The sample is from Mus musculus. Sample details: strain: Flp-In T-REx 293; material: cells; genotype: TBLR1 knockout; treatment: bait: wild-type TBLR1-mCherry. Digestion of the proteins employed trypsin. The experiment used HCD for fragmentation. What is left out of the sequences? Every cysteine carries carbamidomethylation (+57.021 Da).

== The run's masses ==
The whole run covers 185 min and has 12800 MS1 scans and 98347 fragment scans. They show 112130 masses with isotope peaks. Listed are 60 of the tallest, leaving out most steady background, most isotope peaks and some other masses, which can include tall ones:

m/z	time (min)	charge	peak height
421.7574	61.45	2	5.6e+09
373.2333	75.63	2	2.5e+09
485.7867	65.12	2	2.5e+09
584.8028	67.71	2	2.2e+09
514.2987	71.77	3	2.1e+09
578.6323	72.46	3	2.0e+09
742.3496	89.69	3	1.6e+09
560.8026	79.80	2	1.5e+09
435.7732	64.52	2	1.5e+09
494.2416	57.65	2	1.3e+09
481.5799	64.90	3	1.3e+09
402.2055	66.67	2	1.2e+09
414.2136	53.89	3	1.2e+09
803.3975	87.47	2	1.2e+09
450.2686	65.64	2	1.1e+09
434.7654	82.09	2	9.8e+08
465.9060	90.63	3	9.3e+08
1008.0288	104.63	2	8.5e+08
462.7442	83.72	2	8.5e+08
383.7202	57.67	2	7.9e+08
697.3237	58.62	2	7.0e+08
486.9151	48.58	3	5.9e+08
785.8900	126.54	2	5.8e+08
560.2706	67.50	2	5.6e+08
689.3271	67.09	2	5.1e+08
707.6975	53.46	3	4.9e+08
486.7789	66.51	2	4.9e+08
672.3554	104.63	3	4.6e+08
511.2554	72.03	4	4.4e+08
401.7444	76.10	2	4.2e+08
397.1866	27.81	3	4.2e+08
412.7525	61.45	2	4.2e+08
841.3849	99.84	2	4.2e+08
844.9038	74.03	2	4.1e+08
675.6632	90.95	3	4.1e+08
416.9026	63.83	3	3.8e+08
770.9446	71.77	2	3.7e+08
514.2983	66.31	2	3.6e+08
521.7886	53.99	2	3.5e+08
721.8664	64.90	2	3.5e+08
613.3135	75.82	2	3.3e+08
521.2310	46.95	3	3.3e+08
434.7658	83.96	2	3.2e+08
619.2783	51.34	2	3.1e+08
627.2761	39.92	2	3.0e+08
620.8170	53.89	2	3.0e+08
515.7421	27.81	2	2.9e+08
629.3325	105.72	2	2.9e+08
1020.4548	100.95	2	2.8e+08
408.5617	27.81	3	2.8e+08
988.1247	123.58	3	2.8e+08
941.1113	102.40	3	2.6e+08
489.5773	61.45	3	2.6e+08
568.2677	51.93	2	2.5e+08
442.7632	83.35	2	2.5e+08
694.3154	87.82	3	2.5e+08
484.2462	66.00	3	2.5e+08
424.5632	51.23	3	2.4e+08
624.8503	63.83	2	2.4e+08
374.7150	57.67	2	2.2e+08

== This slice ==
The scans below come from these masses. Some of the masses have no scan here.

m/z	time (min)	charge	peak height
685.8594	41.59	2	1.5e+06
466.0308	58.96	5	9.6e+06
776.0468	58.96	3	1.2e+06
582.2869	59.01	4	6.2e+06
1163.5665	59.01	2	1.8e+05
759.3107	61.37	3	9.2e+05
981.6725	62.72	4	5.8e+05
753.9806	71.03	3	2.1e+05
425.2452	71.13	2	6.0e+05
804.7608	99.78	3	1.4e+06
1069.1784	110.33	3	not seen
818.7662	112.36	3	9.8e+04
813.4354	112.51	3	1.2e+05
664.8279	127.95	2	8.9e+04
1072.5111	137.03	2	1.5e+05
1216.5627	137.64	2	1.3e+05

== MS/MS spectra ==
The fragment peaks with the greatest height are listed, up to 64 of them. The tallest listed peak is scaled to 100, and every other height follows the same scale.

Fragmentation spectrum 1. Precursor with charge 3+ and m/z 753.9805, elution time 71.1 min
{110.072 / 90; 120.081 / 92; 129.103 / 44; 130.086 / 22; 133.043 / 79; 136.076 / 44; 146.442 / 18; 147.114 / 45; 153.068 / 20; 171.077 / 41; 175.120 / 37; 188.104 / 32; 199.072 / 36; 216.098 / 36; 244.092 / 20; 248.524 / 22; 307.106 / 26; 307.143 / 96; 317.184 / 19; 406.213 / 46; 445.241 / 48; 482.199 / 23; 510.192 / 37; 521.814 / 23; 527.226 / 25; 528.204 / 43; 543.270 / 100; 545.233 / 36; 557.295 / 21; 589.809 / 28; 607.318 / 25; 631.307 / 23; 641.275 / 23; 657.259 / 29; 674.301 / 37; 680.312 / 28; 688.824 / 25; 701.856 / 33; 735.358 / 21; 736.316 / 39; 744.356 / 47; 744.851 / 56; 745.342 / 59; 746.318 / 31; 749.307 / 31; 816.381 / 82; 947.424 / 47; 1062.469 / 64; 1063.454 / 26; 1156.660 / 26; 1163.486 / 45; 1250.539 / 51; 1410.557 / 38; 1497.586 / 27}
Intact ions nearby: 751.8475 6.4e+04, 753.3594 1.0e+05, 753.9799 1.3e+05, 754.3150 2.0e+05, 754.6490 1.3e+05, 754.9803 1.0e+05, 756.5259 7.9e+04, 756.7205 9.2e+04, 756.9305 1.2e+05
Best candidate: QSNNTFASCSTDMCIHVCK (99%)
Fragment matches: 110.072 (Imm-H), 120.081 (Imm-F), 129.103 (y1-H2O), 130.086 (y1-NH3), 133.043 (Imm-C(cam)), 147.114 (y1), 188.104 (a2), 199.072 (b2-NH3), 216.098 (b2), 307.143 (y2), 406.213 (y3), 527.226 (b5-H2O), 528.204 (b5-NH3), 543.270 (y4), 545.233 (b5), 674.301 (b6-H2O), 746.318 (b7-NH3), 749.307 (y12++), 816.381 (y6), 947.424 (y7), 1062.469 (y8), 1163.486 (y9), 1250.539 (y10), 1410.557 (y11), 1497.586 (y12)

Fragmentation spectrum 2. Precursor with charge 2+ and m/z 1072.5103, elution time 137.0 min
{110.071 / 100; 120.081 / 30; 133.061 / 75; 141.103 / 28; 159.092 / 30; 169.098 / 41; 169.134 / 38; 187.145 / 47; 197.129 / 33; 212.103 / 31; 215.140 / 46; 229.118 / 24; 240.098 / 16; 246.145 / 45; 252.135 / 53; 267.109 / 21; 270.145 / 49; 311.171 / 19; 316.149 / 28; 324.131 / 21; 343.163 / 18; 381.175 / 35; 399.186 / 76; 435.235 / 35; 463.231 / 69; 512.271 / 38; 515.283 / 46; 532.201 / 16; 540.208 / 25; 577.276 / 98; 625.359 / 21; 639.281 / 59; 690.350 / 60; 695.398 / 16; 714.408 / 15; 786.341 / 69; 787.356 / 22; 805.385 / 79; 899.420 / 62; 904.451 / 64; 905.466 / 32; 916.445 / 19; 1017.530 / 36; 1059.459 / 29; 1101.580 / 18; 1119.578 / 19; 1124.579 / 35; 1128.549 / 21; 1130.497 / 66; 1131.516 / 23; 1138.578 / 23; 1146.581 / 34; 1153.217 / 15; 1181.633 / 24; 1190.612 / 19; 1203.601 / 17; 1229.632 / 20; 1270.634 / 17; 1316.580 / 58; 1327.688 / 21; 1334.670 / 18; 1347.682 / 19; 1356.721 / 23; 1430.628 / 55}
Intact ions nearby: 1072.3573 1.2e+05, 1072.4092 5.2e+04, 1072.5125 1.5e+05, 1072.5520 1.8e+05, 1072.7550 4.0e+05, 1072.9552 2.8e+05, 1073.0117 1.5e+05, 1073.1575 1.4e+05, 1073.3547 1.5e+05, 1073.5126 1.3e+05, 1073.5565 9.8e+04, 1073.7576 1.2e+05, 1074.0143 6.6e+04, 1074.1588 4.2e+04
Best candidate: GHESEVFICAWNPVSDLLA (99%)
Fragment matches: 110.071 (Imm-H), 120.081 (Imm-F), 159.092 (Imm-W), 311.171 (NPV internal), 316.149 (SEV internal), 324.131 (b3), 399.186 (PVSD internal), 512.271 (PVSDL internal), 532.201 (CAWN internal), 540.208 (b5), 625.359 (PVSDLL internal), 639.281 (b6), 714.408 (y7), 786.341 (b7), 899.420 (b8), 1059.459 (b9), 1130.497 (b10), 1316.580 (b11), 1430.628 (b12)

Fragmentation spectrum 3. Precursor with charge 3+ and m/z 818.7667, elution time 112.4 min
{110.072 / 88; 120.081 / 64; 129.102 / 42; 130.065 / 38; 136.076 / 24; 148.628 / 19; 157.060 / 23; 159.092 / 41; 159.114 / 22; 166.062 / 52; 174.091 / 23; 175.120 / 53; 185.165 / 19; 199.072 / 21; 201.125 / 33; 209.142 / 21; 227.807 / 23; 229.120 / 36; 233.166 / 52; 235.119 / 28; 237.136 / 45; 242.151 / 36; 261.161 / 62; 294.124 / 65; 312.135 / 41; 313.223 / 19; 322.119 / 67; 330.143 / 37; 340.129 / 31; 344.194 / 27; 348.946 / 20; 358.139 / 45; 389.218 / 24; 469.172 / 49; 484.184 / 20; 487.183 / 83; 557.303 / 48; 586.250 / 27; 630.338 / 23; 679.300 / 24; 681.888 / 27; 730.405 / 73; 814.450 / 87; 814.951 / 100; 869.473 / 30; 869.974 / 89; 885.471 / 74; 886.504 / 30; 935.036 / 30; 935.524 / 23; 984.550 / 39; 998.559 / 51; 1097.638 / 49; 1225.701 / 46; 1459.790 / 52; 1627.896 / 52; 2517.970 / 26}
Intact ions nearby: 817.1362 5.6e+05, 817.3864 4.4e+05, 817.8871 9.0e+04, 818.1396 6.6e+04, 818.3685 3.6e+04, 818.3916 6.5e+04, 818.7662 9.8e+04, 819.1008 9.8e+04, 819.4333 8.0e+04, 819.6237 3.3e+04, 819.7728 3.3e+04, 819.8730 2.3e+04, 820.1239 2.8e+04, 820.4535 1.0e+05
Best candidate: (ac)-EWEVLQPAPHQVITNLPEGVR (85%)
Fragment matches: 110.072 (Imm-H), 159.092 (Imm-W), 175.120 (y1), 201.125 (EV-CO internal), 229.120 (EV internal), 235.119 (PH internal), 242.151 (LQ internal), 330.143 (a2), 340.129 (b2-H2O), 358.139 (b2), 469.172 (b3-H2O), 487.183 (b3), 557.303 (y5), 586.250 (b4), 630.338 (PAPHQV internal), 681.888 (y12++), 730.405 (y13++), 814.450 (y15++), 814.951 (y15++ M+1), 869.473 (y16-H2O++), 869.974 (y16-NH3++), 885.471 (y8), 935.036 (y17++), 984.550 (y18++), 998.559 (y9), 1097.638 (y10), 1225.701 (y11), 1459.790 (y13), 1627.896 (y15)

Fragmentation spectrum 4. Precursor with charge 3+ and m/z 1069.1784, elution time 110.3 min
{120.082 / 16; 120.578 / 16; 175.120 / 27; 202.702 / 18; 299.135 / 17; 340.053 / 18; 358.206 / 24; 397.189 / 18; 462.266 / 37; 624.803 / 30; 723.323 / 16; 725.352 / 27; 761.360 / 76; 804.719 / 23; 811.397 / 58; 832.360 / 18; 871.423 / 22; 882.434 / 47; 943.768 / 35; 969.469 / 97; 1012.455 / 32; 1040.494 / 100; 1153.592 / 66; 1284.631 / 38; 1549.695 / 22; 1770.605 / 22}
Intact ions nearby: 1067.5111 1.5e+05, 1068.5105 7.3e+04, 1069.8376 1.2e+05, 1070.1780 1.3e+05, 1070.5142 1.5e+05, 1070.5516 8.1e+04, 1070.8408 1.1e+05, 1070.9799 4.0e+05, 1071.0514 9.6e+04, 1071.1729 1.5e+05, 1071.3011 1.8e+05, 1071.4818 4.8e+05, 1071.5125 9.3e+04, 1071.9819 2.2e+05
Best candidate: no confident match

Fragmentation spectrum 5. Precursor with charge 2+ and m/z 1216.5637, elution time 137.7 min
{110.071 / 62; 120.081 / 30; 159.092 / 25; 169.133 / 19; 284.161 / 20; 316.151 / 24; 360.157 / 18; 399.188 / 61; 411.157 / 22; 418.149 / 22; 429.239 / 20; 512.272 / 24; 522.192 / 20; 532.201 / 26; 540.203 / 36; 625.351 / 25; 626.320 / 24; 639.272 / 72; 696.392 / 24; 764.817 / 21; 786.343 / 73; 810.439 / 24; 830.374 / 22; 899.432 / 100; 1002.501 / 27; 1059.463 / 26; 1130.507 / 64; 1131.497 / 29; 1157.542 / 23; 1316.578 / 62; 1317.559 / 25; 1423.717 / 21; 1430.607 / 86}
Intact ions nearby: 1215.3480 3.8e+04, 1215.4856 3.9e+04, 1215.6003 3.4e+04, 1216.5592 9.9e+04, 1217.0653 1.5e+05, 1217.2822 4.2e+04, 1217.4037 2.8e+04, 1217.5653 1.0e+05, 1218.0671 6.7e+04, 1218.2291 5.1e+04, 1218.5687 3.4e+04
Relative to scan 2, the neutral mass is about 288.11 Da heavier. Shared peaks include scan 2's b5, b6, b7, b8, b9, b10, b11 and b12. Moved by the same mass: that scan's y7 to 1002.501 (y11 here).
Best candidate: GHESEVFICAWNPVSDLLASGSG (90%)
Fragment matches: 110.071 (Imm-H), 120.081 (Imm-F), 159.092 (Imm-W), 284.161 (PVS internal), 316.151 (SEV internal), 360.157 (y5-H2O), 399.188 (PVSD internal), 411.157 (b4), 512.272 (PVSDL internal), 522.192 (b5-H2O), 532.201 (CAWN internal), 540.203 (b5), 625.351 (PVSDLL internal), 639.272 (b6), 786.343 (b7), 899.432 (b8), 1002.501 (y11), 1059.463 (b9), 1130.507 (b10), 1316.578 (b11), 1430.607 (b12)

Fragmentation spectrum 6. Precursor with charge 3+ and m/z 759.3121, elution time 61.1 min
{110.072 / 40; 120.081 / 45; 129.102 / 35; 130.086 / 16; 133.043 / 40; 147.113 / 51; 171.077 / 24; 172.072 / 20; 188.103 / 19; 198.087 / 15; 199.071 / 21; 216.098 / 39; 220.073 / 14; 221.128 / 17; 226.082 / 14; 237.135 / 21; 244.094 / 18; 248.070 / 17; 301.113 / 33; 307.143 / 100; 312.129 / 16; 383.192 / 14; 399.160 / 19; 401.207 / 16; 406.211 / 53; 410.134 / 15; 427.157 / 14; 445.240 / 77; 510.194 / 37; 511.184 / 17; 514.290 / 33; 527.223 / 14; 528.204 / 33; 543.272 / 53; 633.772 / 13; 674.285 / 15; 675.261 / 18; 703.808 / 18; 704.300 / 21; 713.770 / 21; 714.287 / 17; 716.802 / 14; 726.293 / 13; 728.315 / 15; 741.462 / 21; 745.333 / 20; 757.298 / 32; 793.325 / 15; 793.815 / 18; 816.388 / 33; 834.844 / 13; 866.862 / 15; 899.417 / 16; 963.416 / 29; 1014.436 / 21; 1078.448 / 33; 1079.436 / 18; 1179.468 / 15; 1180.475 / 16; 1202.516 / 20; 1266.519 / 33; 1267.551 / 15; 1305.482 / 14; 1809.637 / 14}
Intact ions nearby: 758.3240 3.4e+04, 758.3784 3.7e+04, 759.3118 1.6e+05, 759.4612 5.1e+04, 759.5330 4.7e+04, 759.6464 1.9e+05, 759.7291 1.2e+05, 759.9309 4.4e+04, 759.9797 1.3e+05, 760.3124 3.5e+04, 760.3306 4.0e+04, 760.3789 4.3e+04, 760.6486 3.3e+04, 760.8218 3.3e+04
Relative to scan 1, the neutral mass is about 15.99 Da heavier. Recurring here: scan 1's b2, y1, y2, y3, y4 and y6. Shifted by that mass, divided by the ion's charge: that scan's y7 to 963.416, y8 to 1078.448, y10 to 1266.519, y12++ to 757.298.
Best candidate: QSNNTFASCSTDM(ox)CIHVCK (99%)
Fragment matches: 110.072 (Imm-H), 120.081 (Imm-F), 129.102 (y1-H2O), 130.086 (y1-NH3), 133.043 (Imm-C(cam)), 147.113 (y1), 188.103 (a2), 198.087 (b2-H2O), 199.071 (b2-NH3), 216.098 (b2), 220.073 (SC-CO internal), 237.135 (HV internal), 248.070 (SC internal), 307.143 (y2), 312.129 (b3-H2O), 406.211 (y3), 427.157 (b4-NH3), 527.223 (b5-H2O), 528.204 (b5-NH3), 543.272 (y4), 633.772 (y10++), 674.285 (b6-H2O), 675.261 (b6-NH3), 713.770 (y11++), 745.333 (b7-H2O), 757.298 (y12++), 816.388 (y6), 899.417 (y7-CH4SO), 963.416 (y7), 1078.448 (y8), 1079.436 (b10-H2O), 1180.475 (b11-H2O), 1266.519 (y10)

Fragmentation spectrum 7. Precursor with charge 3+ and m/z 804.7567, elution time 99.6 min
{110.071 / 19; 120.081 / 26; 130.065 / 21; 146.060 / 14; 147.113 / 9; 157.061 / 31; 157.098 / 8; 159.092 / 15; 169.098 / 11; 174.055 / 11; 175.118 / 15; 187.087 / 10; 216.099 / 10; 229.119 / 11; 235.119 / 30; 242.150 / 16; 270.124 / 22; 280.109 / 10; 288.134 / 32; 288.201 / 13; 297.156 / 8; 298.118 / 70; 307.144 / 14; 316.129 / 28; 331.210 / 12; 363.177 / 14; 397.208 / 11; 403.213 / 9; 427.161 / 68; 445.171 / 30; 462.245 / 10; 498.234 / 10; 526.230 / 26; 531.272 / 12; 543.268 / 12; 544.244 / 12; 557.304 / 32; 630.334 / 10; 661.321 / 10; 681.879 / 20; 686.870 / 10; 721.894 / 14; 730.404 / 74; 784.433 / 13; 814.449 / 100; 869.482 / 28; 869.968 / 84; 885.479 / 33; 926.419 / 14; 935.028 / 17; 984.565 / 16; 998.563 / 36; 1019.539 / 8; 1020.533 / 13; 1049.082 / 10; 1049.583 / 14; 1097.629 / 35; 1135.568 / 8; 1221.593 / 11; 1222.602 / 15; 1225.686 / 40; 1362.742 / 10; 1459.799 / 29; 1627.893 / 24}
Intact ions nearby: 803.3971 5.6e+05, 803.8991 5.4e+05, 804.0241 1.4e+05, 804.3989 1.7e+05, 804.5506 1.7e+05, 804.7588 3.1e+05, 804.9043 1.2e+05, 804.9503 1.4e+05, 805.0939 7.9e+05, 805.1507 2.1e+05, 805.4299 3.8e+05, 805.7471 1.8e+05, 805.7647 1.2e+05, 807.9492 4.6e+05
Compared with scan 3, the neutral mass is about 42.03 Da lighter. The peaks in common include scan 3's y11, y12++, y13, y13++, y15, y15++, y17++ and y18++.
Best candidate: EWEVLQPAPHQVITNLPEGVR (90%)
Fragment matches: 110.071 (Imm-H), 157.098 (GV internal), 159.092 (Imm-W), 169.098 (PA internal), 175.118 (y1), 216.099 (TN internal), 229.119 (EV internal), 235.119 (PH internal), 242.150 (LQ internal), 288.134 (a2), 297.156 (QPA internal), 298.118 (b2-H2O), 316.129 (b2), 331.210 (y3), 363.177 (PHQ internal), 397.208 (LPEG internal), 427.161 (b3-H2O), 445.171 (b3), 462.245 (PHQV internal), 526.230 (b4-H2O), 544.244 (b4), 557.304 (y5), 630.334 (PAPHQV internal), 681.879 (y12++), 721.894 (y13-NH3++), 730.404 (y13++), 784.433 (y7), 814.449 (y15++), 869.482 (y16-H2O++), 869.968 (y16-NH3++), 885.479 (y8), 935.028 (y17++), 984.565 (y18++), 998.563 (y9), 1049.082 (y19++), 1049.583 (y19++ M+1), 1097.629 (y10), 1225.686 (y11), 1362.742 (y12), 1459.799 (y13), 1627.893 (y15)

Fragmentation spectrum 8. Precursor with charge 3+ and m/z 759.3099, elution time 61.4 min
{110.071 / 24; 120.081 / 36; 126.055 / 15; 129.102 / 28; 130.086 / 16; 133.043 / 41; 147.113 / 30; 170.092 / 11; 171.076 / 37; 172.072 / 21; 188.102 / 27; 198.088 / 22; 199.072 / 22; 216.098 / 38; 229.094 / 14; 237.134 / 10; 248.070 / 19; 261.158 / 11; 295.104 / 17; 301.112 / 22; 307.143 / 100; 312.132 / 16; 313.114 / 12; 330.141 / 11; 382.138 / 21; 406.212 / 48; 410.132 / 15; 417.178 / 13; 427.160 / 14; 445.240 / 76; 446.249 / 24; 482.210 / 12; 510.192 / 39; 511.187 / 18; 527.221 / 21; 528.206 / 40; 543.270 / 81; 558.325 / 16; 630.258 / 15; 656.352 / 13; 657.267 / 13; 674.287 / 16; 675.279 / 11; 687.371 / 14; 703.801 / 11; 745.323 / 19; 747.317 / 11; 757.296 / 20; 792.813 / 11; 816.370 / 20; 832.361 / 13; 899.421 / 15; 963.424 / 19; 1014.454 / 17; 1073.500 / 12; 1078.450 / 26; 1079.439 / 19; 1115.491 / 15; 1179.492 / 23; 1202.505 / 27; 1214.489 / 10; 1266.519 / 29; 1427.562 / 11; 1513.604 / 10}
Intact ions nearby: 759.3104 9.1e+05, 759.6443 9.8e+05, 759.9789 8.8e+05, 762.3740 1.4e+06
The same precursor as scan 6 and at about the same time. The peaks in common include that scan's y2, y3, y4, y6, y7, y8, y10 and y12++.
Best candidate: QSNNTFASCSTDM(ox)CIHVCK (99%)
Fragment matches: 110.071 (Imm-H), 120.081 (Imm-F), 129.102 (y1-H2O), 130.086 (y1-NH3), 133.043 (Imm-C(cam)), 147.113 (y1), 188.102 (a2), 198.088 (b2-H2O), 199.072 (b2-NH3), 216.098 (b2), 229.094 (NN internal), 237.134 (HV internal), 248.070 (SC internal), 307.143 (y2), 312.132 (b3-H2O), 313.114 (b3-NH3), 330.141 (b3), 406.212 (y3), 427.160 (b4-NH3), 482.210 (y7++), 527.221 (b5-H2O), 528.206 (b5-NH3), 543.270 (y4), 656.352 (y5), 674.287 (b6-H2O), 675.279 (b6-NH3), 745.323 (b7-H2O), 757.296 (y12++), 792.813 (y13++), 816.370 (y6), 832.361 (b8-H2O), 899.421 (y7-CH4SO), 963.424 (y7), 1014.454 (y8-CH4SO), 1078.450 (y8), 1079.439 (b10-H2O), 1115.491 (y9-CH4SO), 1179.492 (y9), 1266.519 (y10), 1513.604 (y12)

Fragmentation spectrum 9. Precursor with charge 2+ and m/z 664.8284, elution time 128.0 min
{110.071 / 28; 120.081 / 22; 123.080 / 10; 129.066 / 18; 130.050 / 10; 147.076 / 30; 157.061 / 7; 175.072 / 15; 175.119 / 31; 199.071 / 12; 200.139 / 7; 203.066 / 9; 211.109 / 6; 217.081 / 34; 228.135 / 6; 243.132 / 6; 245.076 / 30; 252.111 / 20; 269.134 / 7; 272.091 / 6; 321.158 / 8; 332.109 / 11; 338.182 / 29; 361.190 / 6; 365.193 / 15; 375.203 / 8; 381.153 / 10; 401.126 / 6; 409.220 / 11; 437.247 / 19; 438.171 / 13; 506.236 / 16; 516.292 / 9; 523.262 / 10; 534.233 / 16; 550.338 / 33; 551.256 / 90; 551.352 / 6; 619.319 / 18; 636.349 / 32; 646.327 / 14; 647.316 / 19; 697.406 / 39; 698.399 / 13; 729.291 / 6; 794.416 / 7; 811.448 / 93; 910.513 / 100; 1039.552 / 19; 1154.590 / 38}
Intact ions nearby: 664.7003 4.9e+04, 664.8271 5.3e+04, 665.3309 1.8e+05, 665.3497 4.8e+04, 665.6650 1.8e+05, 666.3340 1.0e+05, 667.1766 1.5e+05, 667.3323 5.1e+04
Best candidate: SSDEVNFLVYR (99%)
Fragment matches: 120.081 (Imm-F), 147.076 (a2), 157.061 (b2-H2O), 175.072 (b2), 175.119 (y1), 203.066 (SD internal), 217.081 (DE-CO internal), 245.076 (DE internal), 272.091 (b3-H2O), 321.158 (y2-NH3), 332.109 (SDE internal), 338.182 (y2), 361.190 (VNF internal), 375.203 (NFL internal), 401.126 (b4-H2O), 437.247 (y3), 550.338 (y4), 697.406 (y5), 794.416 (y6-NH3), 811.448 (y6), 910.513 (y7), 1039.552 (y8), 1154.590 (y9)

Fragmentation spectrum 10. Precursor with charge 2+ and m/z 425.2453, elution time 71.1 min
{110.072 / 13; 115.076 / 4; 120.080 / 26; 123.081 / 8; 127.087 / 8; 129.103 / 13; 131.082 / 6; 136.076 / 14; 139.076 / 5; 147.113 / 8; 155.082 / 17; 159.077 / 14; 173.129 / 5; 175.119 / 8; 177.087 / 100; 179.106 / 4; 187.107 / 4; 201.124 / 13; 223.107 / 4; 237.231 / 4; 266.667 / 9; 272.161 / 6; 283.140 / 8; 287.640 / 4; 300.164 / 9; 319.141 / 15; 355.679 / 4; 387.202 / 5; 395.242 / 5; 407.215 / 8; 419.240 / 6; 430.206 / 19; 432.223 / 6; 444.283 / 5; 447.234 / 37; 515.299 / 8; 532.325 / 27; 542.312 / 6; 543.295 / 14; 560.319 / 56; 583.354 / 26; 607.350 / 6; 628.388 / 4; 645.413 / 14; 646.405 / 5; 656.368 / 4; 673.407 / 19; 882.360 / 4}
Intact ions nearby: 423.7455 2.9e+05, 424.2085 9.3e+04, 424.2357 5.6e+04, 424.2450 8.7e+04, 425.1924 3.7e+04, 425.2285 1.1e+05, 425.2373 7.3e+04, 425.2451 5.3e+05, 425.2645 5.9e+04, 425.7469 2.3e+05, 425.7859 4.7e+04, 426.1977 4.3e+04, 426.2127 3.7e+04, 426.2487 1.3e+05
Best candidate: KGNFILSA (95%)
Fragment matches: 120.080 (Imm-F), 159.077 (y2-H2O), 173.129 (LS-CO internal), 177.087 (y2), 201.124 (LS internal), 272.161 (y3-H2O), 283.140 (b3-NH3), 300.164 (b3), 319.141 (GNF internal), 419.240 (a4), 430.206 (b4-NH3), 432.223 (GNFI internal), 447.234 (b4), 532.325 (a5), 542.312 (b5-H2O), 543.295 (b5-NH3), 560.319 (b5), 673.407 (b6)

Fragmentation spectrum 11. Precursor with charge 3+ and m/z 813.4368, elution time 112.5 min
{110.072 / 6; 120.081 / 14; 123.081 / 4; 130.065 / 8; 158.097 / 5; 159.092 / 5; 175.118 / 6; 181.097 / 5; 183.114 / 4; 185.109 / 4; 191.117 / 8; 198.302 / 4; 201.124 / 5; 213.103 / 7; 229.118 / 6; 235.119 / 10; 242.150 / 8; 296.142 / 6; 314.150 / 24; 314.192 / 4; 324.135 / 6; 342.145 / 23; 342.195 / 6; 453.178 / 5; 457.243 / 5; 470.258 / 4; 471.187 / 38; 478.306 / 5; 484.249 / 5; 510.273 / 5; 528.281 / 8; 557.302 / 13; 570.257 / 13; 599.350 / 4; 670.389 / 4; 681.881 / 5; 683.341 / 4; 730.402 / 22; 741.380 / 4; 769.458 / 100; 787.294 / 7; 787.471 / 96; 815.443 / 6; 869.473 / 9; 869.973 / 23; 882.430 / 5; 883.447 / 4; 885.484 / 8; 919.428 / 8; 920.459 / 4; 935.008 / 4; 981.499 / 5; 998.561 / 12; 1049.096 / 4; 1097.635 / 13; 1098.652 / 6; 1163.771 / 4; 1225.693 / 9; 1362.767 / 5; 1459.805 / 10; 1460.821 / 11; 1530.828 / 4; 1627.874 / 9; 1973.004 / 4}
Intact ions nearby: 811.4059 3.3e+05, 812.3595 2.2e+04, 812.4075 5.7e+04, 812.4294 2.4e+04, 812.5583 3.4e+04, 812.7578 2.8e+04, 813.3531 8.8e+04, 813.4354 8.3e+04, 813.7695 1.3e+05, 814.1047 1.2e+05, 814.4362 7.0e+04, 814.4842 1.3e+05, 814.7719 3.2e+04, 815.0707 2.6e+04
Against scan 7, this peptide measures about 26.04 Da heavier. Shared peaks include scan 7's y11, y12, y12++, y13, y13++, y15, y17++ and y19++.
Best candidate: (+26)-EWEVLQPAPHQVITNLPEGVR (90%)
Fragment matches: 110.072 (Imm-H), 159.092 (Imm-W), 175.118 (y1), 201.124 (EV-CO internal), 229.118 (EV internal), 235.119 (PH internal), 242.150 (LQ internal), 314.150 (a2), 324.135 (b2-H2O), 342.145 (b2), 453.178 (b3-H2O), 470.258 (EVLQ internal), 471.187 (b3), 528.281 (WEVL internal), 557.302 (y5), 570.257 (b4), 670.389 (y6), 681.881 (y12++), 683.341 (b5), 730.402 (y13++), 869.473 (y16-H2O++), 869.973 (y16-NH3++), 885.484 (y8), 935.008 (y17++), 981.499 (b17-NH3++), 998.561 (y9), 1049.096 (y19++), 1097.635 (y10), 1225.693 (y11), 1362.767 (y12), 1459.805 (y13), 1530.828 (y14), 1627.874 (y15)

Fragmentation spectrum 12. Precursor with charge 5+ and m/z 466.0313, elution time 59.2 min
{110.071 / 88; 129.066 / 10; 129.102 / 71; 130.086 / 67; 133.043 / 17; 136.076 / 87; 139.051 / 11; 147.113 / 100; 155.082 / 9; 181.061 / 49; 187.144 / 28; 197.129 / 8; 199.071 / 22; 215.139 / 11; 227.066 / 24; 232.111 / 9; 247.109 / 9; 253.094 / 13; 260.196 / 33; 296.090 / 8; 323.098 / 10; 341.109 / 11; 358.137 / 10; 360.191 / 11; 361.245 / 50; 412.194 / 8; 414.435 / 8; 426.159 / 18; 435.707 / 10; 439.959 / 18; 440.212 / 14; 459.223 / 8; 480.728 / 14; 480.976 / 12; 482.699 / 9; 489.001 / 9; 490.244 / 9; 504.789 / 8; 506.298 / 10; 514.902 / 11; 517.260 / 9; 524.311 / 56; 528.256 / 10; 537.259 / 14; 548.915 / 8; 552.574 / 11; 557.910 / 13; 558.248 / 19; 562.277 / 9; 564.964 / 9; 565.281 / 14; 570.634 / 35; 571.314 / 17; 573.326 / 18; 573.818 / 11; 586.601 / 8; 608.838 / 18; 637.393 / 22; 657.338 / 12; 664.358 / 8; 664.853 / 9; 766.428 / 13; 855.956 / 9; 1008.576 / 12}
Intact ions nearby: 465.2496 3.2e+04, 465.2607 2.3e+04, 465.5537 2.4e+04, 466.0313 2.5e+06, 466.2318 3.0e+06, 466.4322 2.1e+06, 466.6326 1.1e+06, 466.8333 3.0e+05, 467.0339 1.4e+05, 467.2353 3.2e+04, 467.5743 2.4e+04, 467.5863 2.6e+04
Best candidate: QDNCVHDLQAHNKEIYTIK (99%)
Fragment matches: 110.071 (Imm-H), 129.102 (y1-H2O), 130.086 (y1-NH3), 133.043 (Imm-C(cam)), 136.076 (Imm-Y), 147.113 (y1), 187.144 (TI-CO internal), 197.129 (TI-H2O internal), 215.139 (TI internal), 227.066 (b2-NH3), 253.094 (HD internal), 260.196 (y2), 341.109 (b3-NH3), 358.137 (b3), 361.245 (y3), 426.159 (b7-H2O++), 482.699 (b8-H2O++), 504.789 (y8++), 506.298 (y4-H2O), 524.311 (y4), 570.634 (y14+++), 573.326 (y9++), 608.838 (y10++), 637.393 (y5), 664.358 (y11-NH3++), 766.428 (y6), 1008.576 (y8)

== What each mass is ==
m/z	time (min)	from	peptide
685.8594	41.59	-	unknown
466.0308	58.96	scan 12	QDNCVHDLQAHNKEIYTIK
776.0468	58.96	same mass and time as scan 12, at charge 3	QDNCVHDLQAHNKEIYTIK
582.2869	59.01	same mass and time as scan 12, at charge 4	QDNCVHDLQAHNKEIYTIK
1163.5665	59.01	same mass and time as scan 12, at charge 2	QDNCVHDLQAHNKEIYTIK
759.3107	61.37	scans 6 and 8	QSNNTFASCSTDM(ox)CIHVCK
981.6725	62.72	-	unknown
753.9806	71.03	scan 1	QSNNTFASCSTDMCIHVCK
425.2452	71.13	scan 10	KGNFILSA
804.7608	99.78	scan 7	EWEVLQPAPHQVITNLPEGVR
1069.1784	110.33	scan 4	unknown
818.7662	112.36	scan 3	(ac)-EWEVLQPAPHQVITNLPEGVR
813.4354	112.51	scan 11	(+26)-EWEVLQPAPHQVITNLPEGVR
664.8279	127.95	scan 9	SSDEVNFLVYR
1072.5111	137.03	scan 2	GHESEVFICAWNPVSDLLA
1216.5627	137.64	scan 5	GHESEVFICAWNPVSDLLASGSG